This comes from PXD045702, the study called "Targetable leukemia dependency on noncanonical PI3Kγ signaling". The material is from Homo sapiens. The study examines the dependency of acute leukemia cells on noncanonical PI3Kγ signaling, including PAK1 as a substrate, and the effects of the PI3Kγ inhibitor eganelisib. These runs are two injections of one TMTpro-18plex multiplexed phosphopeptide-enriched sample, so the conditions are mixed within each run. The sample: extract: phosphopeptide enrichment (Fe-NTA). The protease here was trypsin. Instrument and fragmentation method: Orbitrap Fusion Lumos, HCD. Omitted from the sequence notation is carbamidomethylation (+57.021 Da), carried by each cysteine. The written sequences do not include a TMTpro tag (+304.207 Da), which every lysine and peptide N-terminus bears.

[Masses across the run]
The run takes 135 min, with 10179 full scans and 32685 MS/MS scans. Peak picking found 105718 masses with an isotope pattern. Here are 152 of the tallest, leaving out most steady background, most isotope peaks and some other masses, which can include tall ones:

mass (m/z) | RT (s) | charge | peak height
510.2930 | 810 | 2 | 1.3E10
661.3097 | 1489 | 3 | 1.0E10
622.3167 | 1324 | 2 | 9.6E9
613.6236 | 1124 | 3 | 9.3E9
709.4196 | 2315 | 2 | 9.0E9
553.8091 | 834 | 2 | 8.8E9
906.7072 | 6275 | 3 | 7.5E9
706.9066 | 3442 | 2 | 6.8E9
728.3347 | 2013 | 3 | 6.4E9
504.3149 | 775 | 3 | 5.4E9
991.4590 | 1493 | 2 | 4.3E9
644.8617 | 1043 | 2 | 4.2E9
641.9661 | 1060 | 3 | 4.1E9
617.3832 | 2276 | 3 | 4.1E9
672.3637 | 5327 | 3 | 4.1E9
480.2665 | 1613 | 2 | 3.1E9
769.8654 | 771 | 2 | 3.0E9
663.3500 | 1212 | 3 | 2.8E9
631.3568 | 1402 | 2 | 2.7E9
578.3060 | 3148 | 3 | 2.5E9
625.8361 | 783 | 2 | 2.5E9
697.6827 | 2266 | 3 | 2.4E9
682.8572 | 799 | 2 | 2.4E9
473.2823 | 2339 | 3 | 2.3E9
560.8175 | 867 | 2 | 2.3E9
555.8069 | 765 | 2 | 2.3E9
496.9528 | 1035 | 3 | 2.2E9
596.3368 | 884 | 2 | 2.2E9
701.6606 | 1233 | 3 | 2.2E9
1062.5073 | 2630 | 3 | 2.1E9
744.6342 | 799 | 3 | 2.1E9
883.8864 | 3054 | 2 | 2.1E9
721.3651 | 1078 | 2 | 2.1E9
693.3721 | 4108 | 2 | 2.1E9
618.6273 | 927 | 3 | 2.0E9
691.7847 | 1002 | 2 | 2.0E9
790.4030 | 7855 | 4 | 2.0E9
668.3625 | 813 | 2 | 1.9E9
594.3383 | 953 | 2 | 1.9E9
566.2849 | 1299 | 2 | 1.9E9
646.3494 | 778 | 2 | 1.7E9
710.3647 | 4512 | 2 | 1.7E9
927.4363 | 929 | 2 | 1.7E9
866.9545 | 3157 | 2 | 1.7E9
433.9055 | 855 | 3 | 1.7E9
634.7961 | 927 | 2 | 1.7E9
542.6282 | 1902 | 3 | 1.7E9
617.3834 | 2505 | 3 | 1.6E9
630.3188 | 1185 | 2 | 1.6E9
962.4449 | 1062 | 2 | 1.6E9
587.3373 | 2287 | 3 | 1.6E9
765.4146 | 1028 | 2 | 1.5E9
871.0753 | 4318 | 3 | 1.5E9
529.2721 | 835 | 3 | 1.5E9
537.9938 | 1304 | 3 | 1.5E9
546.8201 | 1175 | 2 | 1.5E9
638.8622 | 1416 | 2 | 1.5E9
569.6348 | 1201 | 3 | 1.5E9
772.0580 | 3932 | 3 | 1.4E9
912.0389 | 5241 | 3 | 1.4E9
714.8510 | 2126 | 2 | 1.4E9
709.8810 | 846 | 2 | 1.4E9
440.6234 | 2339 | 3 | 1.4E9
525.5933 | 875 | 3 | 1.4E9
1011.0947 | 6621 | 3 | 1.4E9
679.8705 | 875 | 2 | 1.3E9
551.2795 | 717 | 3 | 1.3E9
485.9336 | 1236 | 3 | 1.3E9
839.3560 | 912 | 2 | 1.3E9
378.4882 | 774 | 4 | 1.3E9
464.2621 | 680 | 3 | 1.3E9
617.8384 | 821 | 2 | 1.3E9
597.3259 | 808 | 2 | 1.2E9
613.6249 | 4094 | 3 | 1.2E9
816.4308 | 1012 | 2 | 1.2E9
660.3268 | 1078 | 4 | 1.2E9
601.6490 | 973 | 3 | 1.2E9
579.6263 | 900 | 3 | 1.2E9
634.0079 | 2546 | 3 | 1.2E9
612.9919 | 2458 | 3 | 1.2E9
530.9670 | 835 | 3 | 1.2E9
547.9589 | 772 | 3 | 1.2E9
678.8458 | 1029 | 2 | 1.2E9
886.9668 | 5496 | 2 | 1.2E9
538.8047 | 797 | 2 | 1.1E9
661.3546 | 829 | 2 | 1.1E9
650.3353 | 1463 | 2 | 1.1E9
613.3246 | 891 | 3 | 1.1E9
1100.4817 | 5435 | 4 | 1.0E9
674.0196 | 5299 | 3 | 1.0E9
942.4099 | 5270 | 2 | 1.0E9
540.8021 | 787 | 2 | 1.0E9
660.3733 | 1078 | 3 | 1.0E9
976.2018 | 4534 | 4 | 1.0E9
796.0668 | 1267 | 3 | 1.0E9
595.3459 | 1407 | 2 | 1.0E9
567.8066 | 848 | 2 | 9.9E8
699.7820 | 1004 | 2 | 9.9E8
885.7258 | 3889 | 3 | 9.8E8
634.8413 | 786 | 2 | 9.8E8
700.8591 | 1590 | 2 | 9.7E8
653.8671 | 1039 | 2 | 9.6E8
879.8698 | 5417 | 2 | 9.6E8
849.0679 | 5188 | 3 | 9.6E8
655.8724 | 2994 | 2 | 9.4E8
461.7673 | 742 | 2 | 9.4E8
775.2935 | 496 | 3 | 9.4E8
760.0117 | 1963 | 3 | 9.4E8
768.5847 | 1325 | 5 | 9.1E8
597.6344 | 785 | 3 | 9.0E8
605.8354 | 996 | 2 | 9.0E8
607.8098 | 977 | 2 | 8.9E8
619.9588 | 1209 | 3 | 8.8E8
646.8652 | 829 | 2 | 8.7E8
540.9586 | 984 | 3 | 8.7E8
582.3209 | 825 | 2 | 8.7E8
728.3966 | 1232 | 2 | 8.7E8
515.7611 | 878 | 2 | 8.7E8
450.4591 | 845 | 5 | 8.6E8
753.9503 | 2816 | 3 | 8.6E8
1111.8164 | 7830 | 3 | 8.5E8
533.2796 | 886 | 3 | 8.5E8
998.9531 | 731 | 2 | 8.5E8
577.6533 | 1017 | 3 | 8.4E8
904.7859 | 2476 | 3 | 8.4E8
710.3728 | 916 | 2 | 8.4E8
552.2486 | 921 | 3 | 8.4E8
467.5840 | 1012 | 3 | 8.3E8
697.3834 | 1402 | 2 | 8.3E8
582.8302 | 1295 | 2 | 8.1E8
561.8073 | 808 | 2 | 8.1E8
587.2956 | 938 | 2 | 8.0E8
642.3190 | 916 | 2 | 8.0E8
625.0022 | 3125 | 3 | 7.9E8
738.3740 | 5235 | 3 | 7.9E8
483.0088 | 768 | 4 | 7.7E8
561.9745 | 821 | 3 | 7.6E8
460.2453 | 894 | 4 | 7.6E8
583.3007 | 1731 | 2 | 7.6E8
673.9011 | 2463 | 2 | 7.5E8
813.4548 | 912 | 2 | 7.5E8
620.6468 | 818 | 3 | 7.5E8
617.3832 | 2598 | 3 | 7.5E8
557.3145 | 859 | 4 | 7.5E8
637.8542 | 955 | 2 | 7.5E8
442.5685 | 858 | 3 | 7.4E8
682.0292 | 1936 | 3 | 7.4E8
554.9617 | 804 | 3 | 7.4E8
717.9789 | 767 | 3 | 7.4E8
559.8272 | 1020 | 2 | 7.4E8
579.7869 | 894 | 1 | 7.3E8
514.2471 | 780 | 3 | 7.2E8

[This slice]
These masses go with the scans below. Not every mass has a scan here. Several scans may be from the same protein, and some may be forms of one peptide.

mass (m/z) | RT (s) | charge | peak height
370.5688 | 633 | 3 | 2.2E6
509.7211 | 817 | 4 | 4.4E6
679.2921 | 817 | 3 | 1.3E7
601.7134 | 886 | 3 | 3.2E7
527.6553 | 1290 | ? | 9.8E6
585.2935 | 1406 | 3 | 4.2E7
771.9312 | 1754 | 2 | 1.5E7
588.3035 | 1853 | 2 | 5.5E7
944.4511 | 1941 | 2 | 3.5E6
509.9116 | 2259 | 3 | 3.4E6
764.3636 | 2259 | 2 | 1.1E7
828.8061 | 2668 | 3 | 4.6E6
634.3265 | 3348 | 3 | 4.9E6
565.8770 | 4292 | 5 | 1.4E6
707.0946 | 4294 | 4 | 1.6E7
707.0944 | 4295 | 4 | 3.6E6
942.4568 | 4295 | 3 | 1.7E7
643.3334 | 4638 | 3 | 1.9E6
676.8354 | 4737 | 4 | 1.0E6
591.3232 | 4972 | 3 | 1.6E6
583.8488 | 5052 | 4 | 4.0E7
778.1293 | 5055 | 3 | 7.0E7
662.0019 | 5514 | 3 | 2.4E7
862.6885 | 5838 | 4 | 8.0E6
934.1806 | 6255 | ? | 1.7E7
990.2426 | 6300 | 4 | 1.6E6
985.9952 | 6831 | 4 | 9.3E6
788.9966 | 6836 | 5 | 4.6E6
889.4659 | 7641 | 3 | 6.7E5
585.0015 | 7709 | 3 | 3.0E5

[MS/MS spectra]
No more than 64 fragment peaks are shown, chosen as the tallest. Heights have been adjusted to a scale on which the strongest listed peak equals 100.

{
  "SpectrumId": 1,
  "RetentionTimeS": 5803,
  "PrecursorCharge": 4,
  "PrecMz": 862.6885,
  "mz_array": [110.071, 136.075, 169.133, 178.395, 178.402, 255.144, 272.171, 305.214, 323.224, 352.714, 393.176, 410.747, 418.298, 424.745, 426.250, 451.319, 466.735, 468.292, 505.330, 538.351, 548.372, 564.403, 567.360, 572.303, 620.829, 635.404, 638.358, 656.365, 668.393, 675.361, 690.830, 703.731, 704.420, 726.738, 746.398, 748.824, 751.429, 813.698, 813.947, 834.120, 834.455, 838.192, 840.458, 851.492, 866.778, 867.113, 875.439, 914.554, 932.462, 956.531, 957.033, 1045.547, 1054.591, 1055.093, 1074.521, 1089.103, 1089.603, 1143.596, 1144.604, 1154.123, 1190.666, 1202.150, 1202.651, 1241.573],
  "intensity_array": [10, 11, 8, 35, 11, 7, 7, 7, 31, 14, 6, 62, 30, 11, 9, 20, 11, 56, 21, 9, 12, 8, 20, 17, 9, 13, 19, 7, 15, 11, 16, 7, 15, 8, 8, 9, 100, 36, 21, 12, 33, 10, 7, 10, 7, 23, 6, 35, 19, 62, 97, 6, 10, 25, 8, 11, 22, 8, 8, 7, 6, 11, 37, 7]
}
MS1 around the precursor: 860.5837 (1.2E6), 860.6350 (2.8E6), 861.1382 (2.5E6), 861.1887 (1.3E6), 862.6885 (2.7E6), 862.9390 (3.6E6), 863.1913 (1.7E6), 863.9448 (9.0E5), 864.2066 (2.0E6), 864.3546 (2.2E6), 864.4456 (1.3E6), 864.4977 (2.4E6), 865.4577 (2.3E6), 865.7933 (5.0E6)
Peak labels: no ion series assigned
Candidate sequences: unknown

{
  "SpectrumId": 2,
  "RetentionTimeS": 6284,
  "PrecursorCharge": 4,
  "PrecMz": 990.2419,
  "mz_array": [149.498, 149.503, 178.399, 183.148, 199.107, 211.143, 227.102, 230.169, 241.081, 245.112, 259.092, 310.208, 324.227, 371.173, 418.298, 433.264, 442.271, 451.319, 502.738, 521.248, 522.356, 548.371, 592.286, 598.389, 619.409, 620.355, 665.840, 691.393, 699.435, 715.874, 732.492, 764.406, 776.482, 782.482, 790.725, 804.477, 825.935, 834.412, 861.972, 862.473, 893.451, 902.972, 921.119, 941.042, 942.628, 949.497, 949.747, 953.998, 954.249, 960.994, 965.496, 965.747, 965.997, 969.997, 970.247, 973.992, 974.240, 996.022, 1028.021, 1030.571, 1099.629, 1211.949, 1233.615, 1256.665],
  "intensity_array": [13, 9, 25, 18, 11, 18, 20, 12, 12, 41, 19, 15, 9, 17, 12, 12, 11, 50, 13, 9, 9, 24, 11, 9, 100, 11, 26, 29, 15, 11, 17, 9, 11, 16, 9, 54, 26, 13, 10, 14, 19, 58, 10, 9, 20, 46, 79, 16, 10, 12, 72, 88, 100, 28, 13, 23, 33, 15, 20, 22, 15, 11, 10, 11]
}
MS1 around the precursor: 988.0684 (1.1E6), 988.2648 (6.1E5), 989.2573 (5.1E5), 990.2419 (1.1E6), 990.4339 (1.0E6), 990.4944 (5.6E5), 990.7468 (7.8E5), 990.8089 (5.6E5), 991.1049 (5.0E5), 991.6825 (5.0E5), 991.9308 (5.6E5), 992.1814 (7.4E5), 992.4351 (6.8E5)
Peak labels: 451.319 -> y1 | 598.389 -> y2 | 699.435 -> y3 | 1099.629 -> y7 | 1028.021 -> y15²⁺ | 825.935 -> b12²⁺ | 790.725 -> b18³⁺ | 996.022 -> y15-CH4SO²⁺ | 902.972 -> b14-H3PO4²⁺ | 965.496 -> p-H3PO4⁴⁺ | 973.992 -> p-CH4SO⁴⁺ | 965.747 -> p-H3PO4⁴⁺ isotope | 965.997 -> p-H3PO4⁴⁺ 2nd isotope | 974.240 -> p-CH4SO⁴⁺ isotope
Candidate sequences:
* TDSLFVLPSRDDAT(ph)PVRDEPM(ox)DAESITFK as its M+1 isotope (confidence 0.70)
* none of these (confidence 0.30)
Protein: E3 ubiquitin-protein ligase RBBP6 (RBBP6, Q7Z6E9), if the peptide is right

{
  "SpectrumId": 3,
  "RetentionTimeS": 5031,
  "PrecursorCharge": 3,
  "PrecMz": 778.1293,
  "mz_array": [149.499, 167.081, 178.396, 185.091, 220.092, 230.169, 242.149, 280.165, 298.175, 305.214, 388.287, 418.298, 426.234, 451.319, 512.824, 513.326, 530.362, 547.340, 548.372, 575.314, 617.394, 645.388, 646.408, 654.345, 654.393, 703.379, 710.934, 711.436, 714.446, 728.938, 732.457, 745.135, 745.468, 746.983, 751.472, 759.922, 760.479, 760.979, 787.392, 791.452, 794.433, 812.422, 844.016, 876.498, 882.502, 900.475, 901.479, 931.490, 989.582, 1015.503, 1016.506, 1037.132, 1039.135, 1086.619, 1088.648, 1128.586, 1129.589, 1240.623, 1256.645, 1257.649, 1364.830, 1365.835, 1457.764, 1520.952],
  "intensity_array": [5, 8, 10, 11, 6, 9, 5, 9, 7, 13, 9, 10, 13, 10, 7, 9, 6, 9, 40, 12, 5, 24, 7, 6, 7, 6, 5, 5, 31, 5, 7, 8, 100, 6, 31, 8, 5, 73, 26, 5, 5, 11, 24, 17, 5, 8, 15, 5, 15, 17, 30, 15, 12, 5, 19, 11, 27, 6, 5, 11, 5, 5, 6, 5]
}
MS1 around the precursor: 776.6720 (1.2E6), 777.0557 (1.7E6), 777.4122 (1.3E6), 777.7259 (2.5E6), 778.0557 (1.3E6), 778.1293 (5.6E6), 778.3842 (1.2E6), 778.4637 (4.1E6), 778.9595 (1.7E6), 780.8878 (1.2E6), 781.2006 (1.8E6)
Peak labels: 451.319 -> y1 | 548.372 -> y2 | 812.422 -> y4 | 728.938 -> y7²⁺ | 418.298 -> b1 | 547.340 -> b2 | 646.408 -> b3 | 876.498 -> b5 | 989.582 -> b6 | 1088.648 -> b7 | 1520.952 -> b8 | 760.979 -> b8²⁺ | 530.362 -> y2-H2O | 617.394 -> y3-H3PO4 | 714.446 -> y4-H3PO4 | 844.016 -> b10-H3PO4²⁺ | 745.468 -> p-H3PO4³⁺ | 305.214 -> whole tag
Candidate sequences:
* LEVTEIVKPS(ph)PK (confidence 0.99)
Protein: E3 ubiquitin-protein ligase RBBP6 (RBBP6, Q7Z6E9)

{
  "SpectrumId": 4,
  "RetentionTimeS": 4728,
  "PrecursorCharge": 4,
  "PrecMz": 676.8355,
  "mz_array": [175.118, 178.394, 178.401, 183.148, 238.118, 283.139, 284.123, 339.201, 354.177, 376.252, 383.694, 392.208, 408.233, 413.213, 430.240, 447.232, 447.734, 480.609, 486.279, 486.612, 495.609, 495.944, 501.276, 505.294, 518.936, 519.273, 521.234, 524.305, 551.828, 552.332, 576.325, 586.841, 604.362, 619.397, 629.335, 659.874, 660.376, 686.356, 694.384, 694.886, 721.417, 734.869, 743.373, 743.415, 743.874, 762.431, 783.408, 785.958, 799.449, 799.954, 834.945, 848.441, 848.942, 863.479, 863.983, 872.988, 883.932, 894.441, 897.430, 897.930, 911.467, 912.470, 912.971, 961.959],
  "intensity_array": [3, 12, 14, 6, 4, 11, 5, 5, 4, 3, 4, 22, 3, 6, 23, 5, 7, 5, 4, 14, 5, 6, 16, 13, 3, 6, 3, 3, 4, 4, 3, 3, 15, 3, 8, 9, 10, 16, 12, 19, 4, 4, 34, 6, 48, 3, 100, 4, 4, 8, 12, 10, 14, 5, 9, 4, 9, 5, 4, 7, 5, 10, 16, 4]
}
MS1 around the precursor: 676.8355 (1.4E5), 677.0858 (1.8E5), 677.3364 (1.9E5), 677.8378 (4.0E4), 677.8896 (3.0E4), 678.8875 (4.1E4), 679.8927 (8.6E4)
Peak labels: 175.118 -> y1 | 430.240 -> y4 | 501.276 -> y5 | 629.335 -> y6 | 686.356 -> y7 | 783.408 -> y8 | 392.208 -> y8²⁺ | 911.467 -> y9 | 376.252 -> b1 | 505.294 -> b2 | 604.362 -> b3 | 762.431 -> b5 | 551.828 -> b8²⁺ | 897.430 -> b13²⁺ | 413.213 -> y4-NH3 | 383.694 -> y8-NH3²⁺ | 894.441 -> y9-NH3 | 447.232 -> y9-H2O²⁺ | 659.874 -> b10-H3PO4²⁺ | 743.373 -> b11-H3PO4²⁺ | 848.441 -> b13-H3PO4²⁺ | 912.470 -> b14-H3PO4²⁺ | 283.139 -> internal QPG | 339.201 -> internal PLQ | 354.177 -> internal PGQA | 552.332 -> b8²⁺ isotope | 660.376 -> b10-H3PO4²⁺ isotope | 743.874 -> b11-H3PO4²⁺ isotope | 848.942 -> b13-H3PO4²⁺ isotope | 897.930 -> b13²⁺ isotope | 912.971 -> b14-H3PO4²⁺ isotope
Candidate sequences:
* AEVASALRS(ph)FS(ph)PLQPGQAPTGR (confidence 0.85)
* AEVAS(ph)ALRSFS(ph)PLQPGQAPTGR (confidence 0.15)
Protein: Autophagy-related protein 9A (ATG9A, Q7Z3C6)

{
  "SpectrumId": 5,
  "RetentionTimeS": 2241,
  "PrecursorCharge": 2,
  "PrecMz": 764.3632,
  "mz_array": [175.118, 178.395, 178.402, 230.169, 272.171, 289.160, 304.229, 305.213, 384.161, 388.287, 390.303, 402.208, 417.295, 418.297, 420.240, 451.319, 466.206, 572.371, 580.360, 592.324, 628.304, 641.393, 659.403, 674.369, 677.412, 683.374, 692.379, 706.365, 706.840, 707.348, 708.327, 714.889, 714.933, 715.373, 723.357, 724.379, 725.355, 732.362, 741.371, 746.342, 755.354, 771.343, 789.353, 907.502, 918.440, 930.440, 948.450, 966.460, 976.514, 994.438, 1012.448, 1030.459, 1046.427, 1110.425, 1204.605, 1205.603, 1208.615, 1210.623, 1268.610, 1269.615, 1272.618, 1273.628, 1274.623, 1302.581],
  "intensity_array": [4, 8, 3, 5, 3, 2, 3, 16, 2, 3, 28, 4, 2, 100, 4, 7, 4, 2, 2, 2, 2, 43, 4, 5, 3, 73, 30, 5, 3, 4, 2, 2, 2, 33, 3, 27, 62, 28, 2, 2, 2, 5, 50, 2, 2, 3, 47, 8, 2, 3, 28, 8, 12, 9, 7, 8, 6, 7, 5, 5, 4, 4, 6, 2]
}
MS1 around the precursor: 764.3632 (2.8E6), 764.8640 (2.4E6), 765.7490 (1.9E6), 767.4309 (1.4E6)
Peak labels: 175.118 -> y1 | 466.206 -> y4 | 789.353 -> y7 | 1110.425 -> y10 | 418.297 -> b1 | 572.371 -> b3 | 402.208 -> y4-CH4SO | 628.304 -> y6-CH4SO | 725.355 -> y7-CH4SO | 771.343 -> y7-H2O | 1012.448 -> y10-H3PO4 | 1046.427 -> y10-CH4SO | 641.393 -> b4-H3PO4 | 390.303 -> a1 | 715.373 -> p-H3PO4²⁺ | 732.362 -> p-CH4SO²⁺ | 755.354 -> p-H2O²⁺ | 305.213 -> whole tag
Candidate sequences:
* IPGS(ph)PPESM(ox)GR (confidence 0.99)
Protein: Rab GDP dissociation inhibitor beta (GDI2, P50395)

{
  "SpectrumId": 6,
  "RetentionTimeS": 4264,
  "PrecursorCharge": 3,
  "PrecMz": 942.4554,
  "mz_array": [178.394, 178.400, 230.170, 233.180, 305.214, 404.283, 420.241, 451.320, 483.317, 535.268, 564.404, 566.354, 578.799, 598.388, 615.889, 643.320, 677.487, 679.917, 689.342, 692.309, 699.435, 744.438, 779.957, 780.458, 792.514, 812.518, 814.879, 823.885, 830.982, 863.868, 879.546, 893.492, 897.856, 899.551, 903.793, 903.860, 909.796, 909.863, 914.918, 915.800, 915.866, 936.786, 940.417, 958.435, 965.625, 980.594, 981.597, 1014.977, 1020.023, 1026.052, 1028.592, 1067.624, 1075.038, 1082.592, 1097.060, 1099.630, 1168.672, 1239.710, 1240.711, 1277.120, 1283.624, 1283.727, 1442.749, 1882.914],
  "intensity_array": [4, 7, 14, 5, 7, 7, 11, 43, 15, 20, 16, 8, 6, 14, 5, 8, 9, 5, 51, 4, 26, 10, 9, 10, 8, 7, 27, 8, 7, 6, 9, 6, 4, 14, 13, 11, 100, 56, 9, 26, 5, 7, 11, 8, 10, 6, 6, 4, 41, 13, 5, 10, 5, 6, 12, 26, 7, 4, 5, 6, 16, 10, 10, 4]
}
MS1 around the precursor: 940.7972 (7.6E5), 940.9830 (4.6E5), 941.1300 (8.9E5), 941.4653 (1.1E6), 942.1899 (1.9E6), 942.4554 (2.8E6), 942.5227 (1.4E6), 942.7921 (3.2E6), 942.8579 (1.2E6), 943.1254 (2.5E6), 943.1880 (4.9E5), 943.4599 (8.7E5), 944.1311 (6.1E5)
Peak labels: 451.320 -> y1 | 598.388 -> y2 | 699.435 -> y3 | 812.518 -> y4 | 899.551 -> y5 | 1028.592 -> y6 | 1099.630 -> y7 | 1442.749 -> y10 | 1020.023 -> y15²⁺ | 420.241 -> b1 | 535.268 -> b2 | 692.309 -> b9²⁺ | 863.868 -> b12²⁺ | 1097.060 -> y17-H3PO4²⁺ | 689.342 -> b4-H3PO4 | 578.799 -> b8-H3PO4²⁺ | 643.320 -> b9-H3PO4²⁺ | 814.879 -> b12-H3PO4²⁺ | 914.918 -> b14-H3PO4²⁺ | 958.435 -> b15-H3PO4²⁺ | 1014.977 -> b16-H3PO4²⁺ | 909.796 -> p-H3PO4³⁺ | 936.786 -> p-NH3³⁺ | 305.214 -> whole tag
Candidate sequences:
* DDAT(ph)PVRDEPMDAESITFK (confidence 0.99)
Protein: E3 ubiquitin-protein ligase RBBP6 (RBBP6, Q7Z6E9)

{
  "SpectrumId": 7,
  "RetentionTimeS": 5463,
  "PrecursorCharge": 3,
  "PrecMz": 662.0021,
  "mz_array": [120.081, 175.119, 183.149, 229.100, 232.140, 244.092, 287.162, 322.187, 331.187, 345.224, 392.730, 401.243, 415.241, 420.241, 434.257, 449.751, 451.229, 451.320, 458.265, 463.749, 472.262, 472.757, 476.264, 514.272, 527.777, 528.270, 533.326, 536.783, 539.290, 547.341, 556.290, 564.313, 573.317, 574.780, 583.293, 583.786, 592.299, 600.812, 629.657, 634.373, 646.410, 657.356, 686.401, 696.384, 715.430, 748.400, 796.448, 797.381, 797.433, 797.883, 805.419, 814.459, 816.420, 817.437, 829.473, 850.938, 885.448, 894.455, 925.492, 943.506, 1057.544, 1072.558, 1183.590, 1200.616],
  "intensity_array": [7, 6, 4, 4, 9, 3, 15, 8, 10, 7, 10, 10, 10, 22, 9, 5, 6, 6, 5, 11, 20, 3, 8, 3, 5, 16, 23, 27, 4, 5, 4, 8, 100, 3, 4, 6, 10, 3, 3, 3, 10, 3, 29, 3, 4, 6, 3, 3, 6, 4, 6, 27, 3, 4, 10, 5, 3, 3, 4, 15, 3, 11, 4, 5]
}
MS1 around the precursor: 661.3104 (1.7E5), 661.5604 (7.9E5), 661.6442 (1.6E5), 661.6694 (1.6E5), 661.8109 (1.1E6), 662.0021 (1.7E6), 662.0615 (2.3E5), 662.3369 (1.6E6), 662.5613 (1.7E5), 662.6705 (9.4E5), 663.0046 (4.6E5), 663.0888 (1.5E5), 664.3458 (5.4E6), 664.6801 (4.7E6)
Peak labels: 175.119 -> y1 | 232.140 -> y2 | 345.224 -> y3 | 476.264 -> y4 | 573.317 -> y5 | 287.162 -> y5²⁺ | 686.401 -> y6 | 814.459 -> y7 | 943.506 -> y8 | 1057.544 -> y9 | 420.241 -> b1 | 533.326 -> b2 | 646.410 -> b3 | 556.290 -> y5-NH3 | 797.433 -> y7-NH3 | 925.492 -> y8-H2O | 715.430 -> b4-H3PO4 | 829.473 -> b5-H3PO4 | 1072.558 -> b7-H3PO4 | 1200.616 -> b8-H3PO4 | 229.100 -> internal PM | 244.092 -> internal NE
Candidate sequences:
* DLIS(ph)NNEQLPMLGR (confidence 0.99)
Protein: HLA class II histocompatibility antigen gamma chain (CD74, P04233)

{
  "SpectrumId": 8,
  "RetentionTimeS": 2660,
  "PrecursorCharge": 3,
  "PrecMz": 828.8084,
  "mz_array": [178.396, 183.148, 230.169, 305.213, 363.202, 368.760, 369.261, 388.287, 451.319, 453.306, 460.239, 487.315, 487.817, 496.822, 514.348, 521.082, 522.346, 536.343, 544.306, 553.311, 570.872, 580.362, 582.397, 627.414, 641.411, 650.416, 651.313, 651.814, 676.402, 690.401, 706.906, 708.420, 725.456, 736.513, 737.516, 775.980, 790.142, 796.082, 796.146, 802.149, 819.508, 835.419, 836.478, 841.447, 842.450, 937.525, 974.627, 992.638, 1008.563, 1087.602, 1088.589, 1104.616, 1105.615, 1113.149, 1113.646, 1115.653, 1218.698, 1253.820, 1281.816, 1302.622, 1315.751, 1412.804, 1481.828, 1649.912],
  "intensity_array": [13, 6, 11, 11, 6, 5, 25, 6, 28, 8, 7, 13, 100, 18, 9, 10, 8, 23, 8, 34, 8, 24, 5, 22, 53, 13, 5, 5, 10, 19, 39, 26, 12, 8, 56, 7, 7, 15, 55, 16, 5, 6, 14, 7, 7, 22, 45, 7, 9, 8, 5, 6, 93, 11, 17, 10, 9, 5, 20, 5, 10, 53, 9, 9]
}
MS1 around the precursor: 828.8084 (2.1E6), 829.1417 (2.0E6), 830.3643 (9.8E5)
Peak labels: 451.319 -> y1 | 580.362 -> y2 | 708.420 -> y3 | 836.478 -> y4 | 937.525 -> y5 | 1008.563 -> y6 | 1105.615 -> y7 | 553.311 -> y7²⁺ | 1218.698 -> y8 | 1315.751 -> y9 | 1412.804 -> y10 | 706.906 -> y10²⁺ | 737.516 -> b1 | 369.261 -> b1²⁺ | 453.306 -> b3²⁺ | 690.401 -> b7²⁺ | 1087.602 -> y7-H2O | 1088.589 -> y7-NH3 | 544.306 -> y7-H2O²⁺ | 1481.828 -> y11-H3PO4 | 1649.912 -> y13-H3PO4 | 974.627 -> b4-H3PO4 | 487.817 -> b4-H3PO4²⁺ | 536.343 -> b5-H3PO4²⁺ | 1281.816 -> b7-H3PO4 | 641.411 -> b7-H3PO4²⁺ | 725.456 -> b9-H3PO4²⁺ | 775.980 -> b10-H3PO4²⁺ | 796.146 -> p-H3PO4³⁺ | 305.213 -> whole tag
Candidate sequences:
* KPAS(ph)PPLPATQQEK (confidence 0.99)
Protein: Capping protein-inhibiting regulator of actin dynamics (CRACD, Q6ZU35)

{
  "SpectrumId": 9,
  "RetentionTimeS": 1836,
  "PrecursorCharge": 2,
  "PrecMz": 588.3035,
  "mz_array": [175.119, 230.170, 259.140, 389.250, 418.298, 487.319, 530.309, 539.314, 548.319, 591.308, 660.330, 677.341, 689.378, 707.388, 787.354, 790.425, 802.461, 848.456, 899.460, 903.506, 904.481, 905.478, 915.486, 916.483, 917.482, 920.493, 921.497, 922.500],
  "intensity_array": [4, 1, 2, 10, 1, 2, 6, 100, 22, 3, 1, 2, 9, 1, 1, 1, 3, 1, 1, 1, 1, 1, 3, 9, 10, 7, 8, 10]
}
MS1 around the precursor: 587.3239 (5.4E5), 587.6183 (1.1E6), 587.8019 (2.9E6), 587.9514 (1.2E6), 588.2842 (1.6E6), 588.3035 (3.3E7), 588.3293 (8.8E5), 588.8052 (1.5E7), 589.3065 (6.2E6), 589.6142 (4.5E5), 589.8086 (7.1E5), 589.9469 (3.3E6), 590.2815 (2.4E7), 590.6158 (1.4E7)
Peak labels: 175.119 -> y1 | 389.250 -> y3 | 591.308 -> y5 | 418.298 -> b1 | 787.354 -> b4 | 259.140 -> y2-NH3 | 660.330 -> y6-H3PO4 | 487.319 -> b2-H3PO4 | 689.378 -> b4-H3PO4 | 802.461 -> b5-H3PO4 | 903.506 -> b6-H3PO4 | 539.314 -> p-H3PO4²⁺
Candidate sequences:
* LS(ph)SDLTR (confidence 0.95)
Protein: E3 ubiquitin-protein ligase RBBP6 (RBBP6, Q7Z6E9) (or a close relative)

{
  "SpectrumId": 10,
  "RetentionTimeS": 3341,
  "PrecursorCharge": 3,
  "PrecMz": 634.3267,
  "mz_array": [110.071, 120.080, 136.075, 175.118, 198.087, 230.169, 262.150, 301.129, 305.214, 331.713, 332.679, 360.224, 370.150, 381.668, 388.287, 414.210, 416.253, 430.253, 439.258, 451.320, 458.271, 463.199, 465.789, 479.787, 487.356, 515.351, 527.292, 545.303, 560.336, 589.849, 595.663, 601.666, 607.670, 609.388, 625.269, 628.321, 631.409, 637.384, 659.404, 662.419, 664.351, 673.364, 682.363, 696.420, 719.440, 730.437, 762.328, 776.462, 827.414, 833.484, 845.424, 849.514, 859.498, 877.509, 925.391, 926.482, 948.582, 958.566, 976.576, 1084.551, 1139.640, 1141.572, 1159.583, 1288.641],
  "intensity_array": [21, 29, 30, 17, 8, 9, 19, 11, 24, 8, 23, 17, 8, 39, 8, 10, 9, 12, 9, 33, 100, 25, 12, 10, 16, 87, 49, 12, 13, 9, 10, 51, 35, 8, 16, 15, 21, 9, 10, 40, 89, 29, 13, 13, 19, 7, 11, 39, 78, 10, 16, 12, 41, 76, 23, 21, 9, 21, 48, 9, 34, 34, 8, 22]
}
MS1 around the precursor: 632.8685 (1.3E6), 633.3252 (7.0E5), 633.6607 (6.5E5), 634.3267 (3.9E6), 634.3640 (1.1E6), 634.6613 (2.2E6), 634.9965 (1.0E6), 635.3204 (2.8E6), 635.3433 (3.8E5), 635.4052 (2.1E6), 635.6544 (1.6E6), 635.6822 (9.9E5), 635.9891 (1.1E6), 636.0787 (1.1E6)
Peak labels: 175.118 -> y1 | 262.150 -> y2 | 458.271 -> y4 | 625.269 -> y5 | 762.328 -> y6 | 381.668 -> y6²⁺ | 925.391 -> y7 | 463.199 -> y7²⁺ | 515.351 -> b2 | 662.419 -> b3 | 719.440 -> b4 | 776.462 -> b5 | 877.509 -> b6 | 976.576 -> b7 | 1139.640 -> b8 | 527.292 -> y5-H3PO4 | 664.351 -> y6-H3PO4 | 332.679 -> y6-H3PO4²⁺ | 827.414 -> y7-H3PO4 | 414.210 -> y7-H3PO4²⁺ | 926.482 -> y8-H3PO4 | 1084.551 -> y10-H3PO4 | 1141.572 -> y11-H3PO4 | 1288.641 -> y12-H3PO4 | 859.498 -> b6-H2O | 958.566 -> b7-H2O | 673.364 -> b10-H3PO4²⁺ | 487.356 -> a2 | 849.514 -> a6 | 948.582 -> a7 | 601.666 -> p-H3PO4³⁺ | 628.321 -> p-H2O³⁺ | 301.129 -> internal YH | 110.071 -> H immonium | 120.080 -> F immonium | 136.075 -> Y immonium | 305.214 -> whole tag
Candidate sequences:
* PIFGGTVYHS(ph)PVSR (confidence 0.99)
Protein: Protein regulator of cytokinesis 1 (PRC1, O43663)

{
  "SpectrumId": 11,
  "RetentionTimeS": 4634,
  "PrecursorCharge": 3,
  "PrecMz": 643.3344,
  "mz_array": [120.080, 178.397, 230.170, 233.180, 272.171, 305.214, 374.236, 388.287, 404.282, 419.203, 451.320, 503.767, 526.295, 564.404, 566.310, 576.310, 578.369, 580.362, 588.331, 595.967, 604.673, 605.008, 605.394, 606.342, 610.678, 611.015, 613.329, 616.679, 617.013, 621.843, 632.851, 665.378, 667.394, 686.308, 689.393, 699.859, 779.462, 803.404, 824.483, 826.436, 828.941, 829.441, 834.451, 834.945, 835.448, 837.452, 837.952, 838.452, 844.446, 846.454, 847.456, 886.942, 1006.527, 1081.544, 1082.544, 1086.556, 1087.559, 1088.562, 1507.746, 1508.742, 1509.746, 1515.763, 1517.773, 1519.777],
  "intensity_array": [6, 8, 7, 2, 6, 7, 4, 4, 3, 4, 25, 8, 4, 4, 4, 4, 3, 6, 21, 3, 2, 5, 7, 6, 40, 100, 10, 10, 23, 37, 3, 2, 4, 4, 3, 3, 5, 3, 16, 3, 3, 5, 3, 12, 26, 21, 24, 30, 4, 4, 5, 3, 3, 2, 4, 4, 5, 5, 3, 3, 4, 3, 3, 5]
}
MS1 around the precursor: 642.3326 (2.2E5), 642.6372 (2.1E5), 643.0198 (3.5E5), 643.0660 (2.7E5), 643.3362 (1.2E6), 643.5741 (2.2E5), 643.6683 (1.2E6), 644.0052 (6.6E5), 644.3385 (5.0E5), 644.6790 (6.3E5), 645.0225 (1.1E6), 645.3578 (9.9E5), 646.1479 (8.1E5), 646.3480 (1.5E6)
Peak labels: 451.320 -> y1 | 580.362 -> y2 | 824.483 -> y4 | 621.843 -> y7²⁺ | 686.308 -> b3 | 613.329 -> y7-NH3²⁺ | 588.331 -> b3-H3PO4 | 1006.527 -> b6-H3PO4 | 503.767 -> b6-H3PO4²⁺ | 610.678 -> p-H3PO4³⁺ | 419.203 -> internal DFR | 120.080 -> F immonium | 305.214 -> whole tag
Candidate sequences:
* S(ph)VDFRDPFEK (confidence 0.90)
Protein: E3 ubiquitin-protein ligase RBBP6 (RBBP6, Q7Z6E9)

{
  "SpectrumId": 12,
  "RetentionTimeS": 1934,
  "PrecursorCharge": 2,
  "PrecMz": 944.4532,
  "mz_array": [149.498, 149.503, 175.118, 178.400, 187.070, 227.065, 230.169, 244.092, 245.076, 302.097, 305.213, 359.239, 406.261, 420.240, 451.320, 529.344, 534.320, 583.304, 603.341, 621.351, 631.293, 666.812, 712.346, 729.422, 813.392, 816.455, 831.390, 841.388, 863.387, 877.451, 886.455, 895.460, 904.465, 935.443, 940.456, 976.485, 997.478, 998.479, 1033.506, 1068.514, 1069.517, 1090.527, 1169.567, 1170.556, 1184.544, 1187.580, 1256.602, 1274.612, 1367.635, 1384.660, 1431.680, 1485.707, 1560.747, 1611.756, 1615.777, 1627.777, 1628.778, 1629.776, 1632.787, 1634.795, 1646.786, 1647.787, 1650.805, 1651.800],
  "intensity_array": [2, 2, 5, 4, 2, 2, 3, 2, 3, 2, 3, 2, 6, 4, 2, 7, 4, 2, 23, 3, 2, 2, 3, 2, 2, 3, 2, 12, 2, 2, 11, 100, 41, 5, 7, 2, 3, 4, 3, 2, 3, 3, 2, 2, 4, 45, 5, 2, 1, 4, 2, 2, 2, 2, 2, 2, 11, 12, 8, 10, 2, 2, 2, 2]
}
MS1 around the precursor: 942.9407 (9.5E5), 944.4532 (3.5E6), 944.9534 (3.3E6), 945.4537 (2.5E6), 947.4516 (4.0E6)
Peak labels: 175.118 -> y1 | 359.239 -> y3 | 529.344 -> y5 | 729.422 -> y7 | 816.455 -> y8 | 976.485 -> y9 | 1033.506 -> y10 | 1090.527 -> y11 | 1187.580 -> y12 | 406.261 -> b1 | 534.320 -> b2 | 1169.567 -> y12-H2O | 1170.556 -> y12-NH3 | 1256.602 -> y13-H3PO4 | 1384.660 -> y14-H3PO4 | 603.341 -> b3-H3PO4 | 1431.680 -> b12-H3PO4 | 895.460 -> p-H3PO4²⁺ | 935.443 -> p-H2O²⁺ | 305.213 -> whole tag
Candidate sequences:
* TQS(ph)PGGCSAEAVLAR (confidence 0.99)
Protein: Protein HEXIM2 (HEXIM2, Q96MH2)

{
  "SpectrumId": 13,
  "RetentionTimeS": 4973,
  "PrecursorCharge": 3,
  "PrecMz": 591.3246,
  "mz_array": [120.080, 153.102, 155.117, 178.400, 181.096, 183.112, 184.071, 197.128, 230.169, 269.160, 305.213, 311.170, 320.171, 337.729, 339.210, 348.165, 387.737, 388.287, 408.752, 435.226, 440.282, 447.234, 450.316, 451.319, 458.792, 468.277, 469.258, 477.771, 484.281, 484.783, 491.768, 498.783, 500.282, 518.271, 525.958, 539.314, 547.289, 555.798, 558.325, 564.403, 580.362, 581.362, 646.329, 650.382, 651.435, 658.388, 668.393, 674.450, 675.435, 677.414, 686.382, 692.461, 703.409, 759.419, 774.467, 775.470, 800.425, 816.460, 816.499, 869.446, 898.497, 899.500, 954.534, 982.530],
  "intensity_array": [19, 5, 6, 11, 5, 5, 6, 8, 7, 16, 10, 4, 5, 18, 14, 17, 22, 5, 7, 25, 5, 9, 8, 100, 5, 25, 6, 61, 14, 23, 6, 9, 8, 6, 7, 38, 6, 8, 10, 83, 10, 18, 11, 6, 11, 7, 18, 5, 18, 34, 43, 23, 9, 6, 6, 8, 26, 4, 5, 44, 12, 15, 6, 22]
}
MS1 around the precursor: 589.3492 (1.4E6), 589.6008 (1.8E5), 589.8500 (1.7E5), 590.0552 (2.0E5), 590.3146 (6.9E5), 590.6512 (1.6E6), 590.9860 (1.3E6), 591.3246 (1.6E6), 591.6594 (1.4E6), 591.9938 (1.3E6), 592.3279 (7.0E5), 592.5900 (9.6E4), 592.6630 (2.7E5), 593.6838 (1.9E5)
Peak labels: 451.319 -> y1 | 564.403 -> y2 | 692.461 -> y3 | 468.277 -> b1 | 539.314 -> b2 | 686.382 -> b3 | 800.425 -> b4 | 674.450 -> y3-H2O | 675.435 -> y3-NH3 | 954.534 -> y5-H2O | 477.771 -> y5-H2O²⁺ | 869.446 -> b5-H3PO4 | 982.530 -> b6-H3PO4 | 440.282 -> a1 | 658.388 -> a3 | 120.080 -> F immonium | 305.213 -> whole tag
Candidate sequences:
* YAFNS(ph)LQLK (confidence 0.99)
Protein: Inositol polyphosphate-4-phosphatase type I A (INPP4A, Q96PE3)

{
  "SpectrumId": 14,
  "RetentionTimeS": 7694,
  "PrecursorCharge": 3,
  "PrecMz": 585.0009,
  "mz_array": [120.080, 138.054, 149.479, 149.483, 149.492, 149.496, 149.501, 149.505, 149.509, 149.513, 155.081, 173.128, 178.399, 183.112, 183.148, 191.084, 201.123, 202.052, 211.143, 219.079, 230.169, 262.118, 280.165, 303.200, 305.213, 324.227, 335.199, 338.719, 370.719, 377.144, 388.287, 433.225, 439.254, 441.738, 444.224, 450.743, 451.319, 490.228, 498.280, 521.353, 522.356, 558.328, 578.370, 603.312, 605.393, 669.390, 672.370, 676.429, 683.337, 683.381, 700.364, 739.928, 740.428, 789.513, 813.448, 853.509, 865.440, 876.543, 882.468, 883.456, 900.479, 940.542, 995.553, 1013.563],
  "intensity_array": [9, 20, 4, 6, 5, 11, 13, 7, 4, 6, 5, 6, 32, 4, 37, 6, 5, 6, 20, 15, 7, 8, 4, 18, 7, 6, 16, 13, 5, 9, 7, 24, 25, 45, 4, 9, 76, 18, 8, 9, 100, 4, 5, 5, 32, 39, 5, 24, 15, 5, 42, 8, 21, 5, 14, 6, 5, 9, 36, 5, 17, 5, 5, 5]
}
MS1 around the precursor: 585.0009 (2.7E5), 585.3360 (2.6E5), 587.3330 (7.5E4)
Peak labels: no ion series assigned
Candidate sequences: unassigned

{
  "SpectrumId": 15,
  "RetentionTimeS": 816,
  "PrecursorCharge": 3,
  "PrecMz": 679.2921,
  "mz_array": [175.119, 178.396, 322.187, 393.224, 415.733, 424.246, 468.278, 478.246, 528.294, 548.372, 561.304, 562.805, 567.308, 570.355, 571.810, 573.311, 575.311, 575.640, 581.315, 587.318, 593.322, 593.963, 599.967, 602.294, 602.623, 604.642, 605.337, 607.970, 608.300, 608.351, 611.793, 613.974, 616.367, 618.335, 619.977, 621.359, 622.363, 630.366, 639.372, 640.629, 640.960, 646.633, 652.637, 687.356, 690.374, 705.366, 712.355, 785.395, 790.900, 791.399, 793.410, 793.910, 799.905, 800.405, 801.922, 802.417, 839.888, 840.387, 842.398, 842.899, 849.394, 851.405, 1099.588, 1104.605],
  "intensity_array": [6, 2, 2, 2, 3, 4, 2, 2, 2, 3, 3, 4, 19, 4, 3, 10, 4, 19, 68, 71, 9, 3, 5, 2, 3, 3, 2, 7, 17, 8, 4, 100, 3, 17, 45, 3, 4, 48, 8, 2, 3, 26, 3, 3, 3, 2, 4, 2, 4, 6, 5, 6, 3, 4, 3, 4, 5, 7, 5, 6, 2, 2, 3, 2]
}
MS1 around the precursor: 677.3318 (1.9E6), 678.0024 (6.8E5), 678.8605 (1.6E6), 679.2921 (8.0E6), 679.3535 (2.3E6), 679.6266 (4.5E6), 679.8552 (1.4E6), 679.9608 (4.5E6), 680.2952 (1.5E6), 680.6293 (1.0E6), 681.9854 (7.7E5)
Peak labels: 175.119 -> y1 | 322.187 -> y2 | 393.224 -> y3 | 618.335 -> y5 | 468.278 -> b1 | 605.337 -> b2 | 687.356 -> y6-H3PO4 | 415.733 -> b4-H3PO4²⁺ | 646.633 -> p-H3PO4³⁺
Candidate sequences:
* YHS(ph)RS(ph)RS(ph)PQAFR (confidence 0.90)
Protein: E3 ubiquitin-protein ligase RBBP6 (RBBP6, Q7Z6E9)

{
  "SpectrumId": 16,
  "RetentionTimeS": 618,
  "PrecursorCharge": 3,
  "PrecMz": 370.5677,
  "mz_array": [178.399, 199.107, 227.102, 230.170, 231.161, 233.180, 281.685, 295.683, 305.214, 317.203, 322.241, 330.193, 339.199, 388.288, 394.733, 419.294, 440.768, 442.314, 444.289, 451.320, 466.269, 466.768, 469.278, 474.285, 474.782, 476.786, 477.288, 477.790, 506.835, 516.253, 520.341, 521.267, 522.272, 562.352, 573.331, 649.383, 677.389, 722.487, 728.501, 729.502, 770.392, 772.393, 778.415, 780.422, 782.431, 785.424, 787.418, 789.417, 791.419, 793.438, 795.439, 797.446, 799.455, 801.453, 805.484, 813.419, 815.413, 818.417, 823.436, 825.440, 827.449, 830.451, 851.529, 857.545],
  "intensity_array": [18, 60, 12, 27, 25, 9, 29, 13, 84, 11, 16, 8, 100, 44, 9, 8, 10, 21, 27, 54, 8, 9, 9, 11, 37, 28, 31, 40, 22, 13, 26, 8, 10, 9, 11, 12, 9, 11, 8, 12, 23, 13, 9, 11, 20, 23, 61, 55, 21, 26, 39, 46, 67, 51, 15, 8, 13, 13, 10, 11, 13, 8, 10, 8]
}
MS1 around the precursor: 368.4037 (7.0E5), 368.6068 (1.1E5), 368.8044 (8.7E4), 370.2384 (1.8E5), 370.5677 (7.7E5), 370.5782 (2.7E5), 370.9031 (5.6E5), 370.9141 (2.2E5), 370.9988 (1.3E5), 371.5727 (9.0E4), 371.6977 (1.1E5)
Peak labels: no ion series assigned
Candidate sequences: no reliable match

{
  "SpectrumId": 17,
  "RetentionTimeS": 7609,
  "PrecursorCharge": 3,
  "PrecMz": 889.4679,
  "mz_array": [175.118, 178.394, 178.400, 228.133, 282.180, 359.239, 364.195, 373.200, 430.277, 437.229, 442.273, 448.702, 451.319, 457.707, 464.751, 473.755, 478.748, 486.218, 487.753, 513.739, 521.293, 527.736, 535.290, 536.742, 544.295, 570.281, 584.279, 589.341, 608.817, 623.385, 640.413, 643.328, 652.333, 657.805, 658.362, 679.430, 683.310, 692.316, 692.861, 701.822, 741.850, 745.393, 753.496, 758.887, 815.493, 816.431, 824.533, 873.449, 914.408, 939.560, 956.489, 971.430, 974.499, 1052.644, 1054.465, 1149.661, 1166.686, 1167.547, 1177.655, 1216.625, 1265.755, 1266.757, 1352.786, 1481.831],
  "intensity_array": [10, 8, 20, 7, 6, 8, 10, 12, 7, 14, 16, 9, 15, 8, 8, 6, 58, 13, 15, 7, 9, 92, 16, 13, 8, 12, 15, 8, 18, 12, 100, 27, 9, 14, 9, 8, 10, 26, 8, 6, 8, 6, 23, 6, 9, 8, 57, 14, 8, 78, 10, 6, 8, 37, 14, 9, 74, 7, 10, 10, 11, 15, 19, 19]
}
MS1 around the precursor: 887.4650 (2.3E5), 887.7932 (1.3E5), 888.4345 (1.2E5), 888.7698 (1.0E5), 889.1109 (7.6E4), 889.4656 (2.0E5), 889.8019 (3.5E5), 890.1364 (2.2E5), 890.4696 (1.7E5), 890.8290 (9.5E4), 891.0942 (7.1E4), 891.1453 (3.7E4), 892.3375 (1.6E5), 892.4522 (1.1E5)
Peak labels: 175.118 -> y1 | 359.239 -> y3 | 430.277 -> y4 | 640.413 -> y6 | 753.496 -> y7 | 824.533 -> y8 | 939.560 -> y9 | 1052.644 -> y10 | 1166.686 -> y11 | 1265.755 -> y12 | 1352.786 -> y13 | 1481.831 -> y14 | 442.273 -> b1 | 589.341 -> b2 | 914.408 -> b5 | 457.707 -> b5²⁺ | 971.430 -> b6 | 486.218 -> b6²⁺ | 536.742 -> b7²⁺ | 657.805 -> b9²⁺ | 623.385 -> y6-NH3 | 1149.661 -> y11-NH3 | 658.362 -> b3-H3PO4 | 745.393 -> b4-H3PO4 | 373.200 -> b4-H3PO4²⁺ | 816.431 -> b5-H3PO4 | 448.702 -> b5-H2O²⁺ | 873.449 -> b6-H3PO4 | 437.229 -> b6-H3PO4²⁺ | 974.499 -> b7-H3PO4 | 1054.465 -> b7-H2O | 487.753 -> b7-H3PO4²⁺ | 527.736 -> b7-H2O²⁺ | 1167.547 -> b8-H2O | 544.295 -> b8-H3PO4²⁺ | 584.279 -> b8-H2O²⁺ | 1216.625 -> b9-H3PO4 | 608.817 -> b9-H3PO4²⁺ | 652.333 -> b10-H3PO4²⁺ | 692.316 -> b10-H2O²⁺ | 741.850 -> b11-H2O²⁺ | 758.887 -> b12-H3PO4²⁺ | 228.133 -> internal NL | 282.180 -> internal AIP | 1266.757 -> y12 isotope
Candidate sequences:
* HFS(ph)SAGTIESVNLDAIPLAIAR (confidence 0.70)
* HFSS(ph)AGTIESVNLDAIPLAIAR (confidence 0.30)
Protein: Capping protein-inhibiting regulator of actin dynamics (CRACD, Q6ZU35)

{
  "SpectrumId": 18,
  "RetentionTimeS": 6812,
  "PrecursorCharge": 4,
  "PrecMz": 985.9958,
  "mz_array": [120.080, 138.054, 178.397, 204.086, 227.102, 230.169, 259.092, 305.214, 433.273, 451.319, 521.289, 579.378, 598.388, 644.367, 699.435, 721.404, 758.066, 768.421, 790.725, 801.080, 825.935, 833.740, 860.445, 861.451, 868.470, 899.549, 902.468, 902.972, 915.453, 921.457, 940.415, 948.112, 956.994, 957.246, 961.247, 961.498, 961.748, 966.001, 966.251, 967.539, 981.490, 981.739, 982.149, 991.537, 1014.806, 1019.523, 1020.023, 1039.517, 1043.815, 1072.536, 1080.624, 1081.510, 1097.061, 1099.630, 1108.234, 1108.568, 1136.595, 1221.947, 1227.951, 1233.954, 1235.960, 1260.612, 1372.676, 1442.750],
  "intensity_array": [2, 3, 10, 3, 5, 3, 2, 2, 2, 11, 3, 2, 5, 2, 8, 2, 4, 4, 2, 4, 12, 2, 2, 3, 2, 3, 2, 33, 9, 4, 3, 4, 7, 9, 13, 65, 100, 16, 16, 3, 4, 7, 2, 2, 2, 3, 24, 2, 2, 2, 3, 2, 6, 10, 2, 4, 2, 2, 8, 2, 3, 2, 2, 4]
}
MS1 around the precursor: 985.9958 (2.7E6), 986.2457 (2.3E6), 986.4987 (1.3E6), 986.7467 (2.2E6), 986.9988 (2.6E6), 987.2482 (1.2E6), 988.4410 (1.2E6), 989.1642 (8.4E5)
Compared with scan 6, this peptide measures about 1115.61 Da heavier. Recurring here: that scan's y1, y2, y3, y5, y7, y10 and y15²⁺.
Peak labels: 451.319 -> y1 | 598.388 -> y2 | 699.435 -> y3 | 899.549 -> y5 | 1099.630 -> y7 | 1442.750 -> y10 | 1020.023 -> y15²⁺ | 521.289 -> b2 | 721.404 -> b4 | 868.470 -> b5 | 967.539 -> b6 | 1080.624 -> b7 | 768.421 -> b11²⁺ | 825.935 -> b12²⁺ | 861.451 -> b13²⁺ | 790.725 -> b18³⁺ | 833.740 -> b19³⁺ | 948.112 -> b22³⁺ | 1014.806 -> b24³⁺ | 1043.815 -> b25³⁺ | 1081.510 -> b26³⁺ | 1097.061 -> y17-H3PO4²⁺ | 902.972 -> b14-H3PO4²⁺ | 1136.595 -> b18-H3PO4²⁺ | 1372.676 -> b22-H3PO4²⁺ | 961.498 -> p-H3PO4⁴⁺ | 981.490 -> p-H2O⁴⁺ | 981.739 -> p-NH3⁴⁺ | 227.102 -> internal EP | 120.080 -> F immonium | 305.214 -> whole tag | 961.748 -> p-H3PO4⁴⁺ isotope
Candidate sequences:
* TDSLFVLPSRDDAT(ph)PVRDEPMDAESITFK (confidence 0.99)
Protein: E3 ubiquitin-protein ligase RBBP6 (RBBP6, Q7Z6E9)

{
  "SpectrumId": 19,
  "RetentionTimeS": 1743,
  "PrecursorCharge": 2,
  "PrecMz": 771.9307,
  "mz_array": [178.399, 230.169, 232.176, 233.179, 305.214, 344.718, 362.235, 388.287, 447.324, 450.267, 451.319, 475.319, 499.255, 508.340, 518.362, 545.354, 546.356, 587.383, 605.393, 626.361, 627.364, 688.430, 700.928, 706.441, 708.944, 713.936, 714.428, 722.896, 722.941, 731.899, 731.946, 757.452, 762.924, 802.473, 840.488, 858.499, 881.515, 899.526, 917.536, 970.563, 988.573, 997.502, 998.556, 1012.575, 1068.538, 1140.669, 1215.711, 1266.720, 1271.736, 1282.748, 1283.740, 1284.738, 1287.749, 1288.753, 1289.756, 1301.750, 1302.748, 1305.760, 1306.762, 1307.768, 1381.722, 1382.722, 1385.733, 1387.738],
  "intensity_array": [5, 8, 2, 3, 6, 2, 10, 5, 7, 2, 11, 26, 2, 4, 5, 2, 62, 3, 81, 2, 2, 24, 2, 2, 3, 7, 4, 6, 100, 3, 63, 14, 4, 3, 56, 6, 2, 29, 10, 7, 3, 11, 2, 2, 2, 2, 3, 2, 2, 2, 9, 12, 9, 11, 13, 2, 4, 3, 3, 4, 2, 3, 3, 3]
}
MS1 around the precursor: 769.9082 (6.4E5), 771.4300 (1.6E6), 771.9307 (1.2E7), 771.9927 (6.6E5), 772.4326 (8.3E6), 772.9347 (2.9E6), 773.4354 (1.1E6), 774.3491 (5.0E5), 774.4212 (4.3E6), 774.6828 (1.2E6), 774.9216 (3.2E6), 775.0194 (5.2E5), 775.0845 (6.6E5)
Peak labels: 451.319 -> y1 | 508.340 -> y2 | 605.393 -> y3 | 997.502 -> y6 | 499.255 -> y6²⁺ | 1068.538 -> y7 | 362.235 -> b1 | 475.319 -> b2 | 546.356 -> b3 | 757.452 -> b5 | 587.383 -> y3-H2O | 688.430 -> y4-H3PO4 | 344.718 -> y4-H3PO4²⁺ | 802.473 -> y5-H3PO4 | 899.526 -> y6-H3PO4 | 450.267 -> y6-H3PO4²⁺ | 970.563 -> y7-H3PO4 | 840.488 -> b6-H3PO4 | 447.324 -> a2 | 518.362 -> a3 | 722.941 -> p-H3PO4²⁺ | 762.924 -> p-H2O²⁺ | 305.214 -> whole tag
Candidate sequences:
* GLAPNT(ph)PGK (confidence 0.99)
Protein: Protein regulator of cytokinesis 1 (PRC1, O43663)

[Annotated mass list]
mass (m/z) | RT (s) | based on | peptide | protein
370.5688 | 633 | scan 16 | unassigned | -
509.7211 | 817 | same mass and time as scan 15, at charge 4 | YHS(ph)RS(ph)RS(ph)PQAFR | RBBP6
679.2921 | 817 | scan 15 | YHS(ph)RS(ph)RS(ph)PQAFR | RBBP6
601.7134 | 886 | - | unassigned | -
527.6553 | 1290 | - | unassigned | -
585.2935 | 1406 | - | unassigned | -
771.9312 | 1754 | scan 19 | GLAPNT(ph)PGK | PRC1
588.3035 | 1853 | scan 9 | LS(ph)SDLTR | RBBP6 (or a close relative)
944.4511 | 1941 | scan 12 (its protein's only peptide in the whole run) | TQS(ph)PGGCSAEAVLAR | HEXIM2 (rests on one peptide)
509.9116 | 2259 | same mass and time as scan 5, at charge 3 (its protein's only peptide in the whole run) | IPGS(ph)PPESM(ox)GR | GDI2 (rests on one peptide)
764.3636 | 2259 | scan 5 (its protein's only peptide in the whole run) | IPGS(ph)PPESM(ox)GR | GDI2 (rests on one peptide)
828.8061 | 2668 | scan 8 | KPAS(ph)PPLPATQQEK | CRACD
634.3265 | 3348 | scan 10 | PIFGGTVYHS(ph)PVSR | PRC1
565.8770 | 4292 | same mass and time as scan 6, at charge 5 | DDAT(ph)PVRDEPMDAESITFK | RBBP6
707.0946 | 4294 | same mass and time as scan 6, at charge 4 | DDAT(ph)PVRDEPMDAESITFK | RBBP6
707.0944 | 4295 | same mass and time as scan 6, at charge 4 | DDAT(ph)PVRDEPMDAESITFK | RBBP6
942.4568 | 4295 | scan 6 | DDAT(ph)PVRDEPMDAESITFK | RBBP6
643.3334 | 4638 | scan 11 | S(ph)VDFRDPFEK | RBBP6
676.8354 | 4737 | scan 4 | AEVASALRS(ph)FS(ph)PLQPGQAPTGR (site uncertain) | ATG9A
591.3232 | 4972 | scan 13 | YAFNS(ph)LQLK | INPP4A
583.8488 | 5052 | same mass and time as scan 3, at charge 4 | LEVTEIVKPS(ph)PK | RBBP6
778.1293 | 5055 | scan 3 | LEVTEIVKPS(ph)PK | RBBP6
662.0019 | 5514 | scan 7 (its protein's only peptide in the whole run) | DLIS(ph)NNEQLPMLGR | CD74 (rests on one peptide)
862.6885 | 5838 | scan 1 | unassigned | -
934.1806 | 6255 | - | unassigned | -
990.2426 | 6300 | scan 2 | TDSLFVLPSRDDAT(ph)PVRDEPM(ox)DAESITFK as its M+1 isotope (uncertain) | RBBP6, if the peptide is right
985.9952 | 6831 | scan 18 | TDSLFVLPSRDDAT(ph)PVRDEPMDAESITFK | RBBP6
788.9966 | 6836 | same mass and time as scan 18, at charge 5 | TDSLFVLPSRDDAT(ph)PVRDEPMDAESITFK | RBBP6
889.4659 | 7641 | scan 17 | HFS(ph)SAGTIESVNLDAIPLAIAR (site uncertain) | CRACD
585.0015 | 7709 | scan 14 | unassigned | -

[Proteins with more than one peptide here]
- Scans 3, 6, 9, 11, 15 and 18: 6 peptides of E3 ubiquitin-protein ligase RBBP6 (RBBP6, Q7Z6E9). These scans cover residues 766-777, 815-824, 971-999, 1170-1181 and 1624-1630 of its 1792 residues. 1 of the peptides could also come from a close relative. Scan 2 may belong here too.
- Scans 8 and 17: 2 peptides of Capping protein-inhibiting regulator of actin dynamics (CRACD, Q6ZU35). These scans cover residues 130-151 and 1039-1052 of its 1233 residues.
- Scans 10 and 19: 2 peptides of Protein regulator of cytokinesis 1 (PRC1, O43663). These scans cover residues 476-484 and 504-517 of its 620 residues.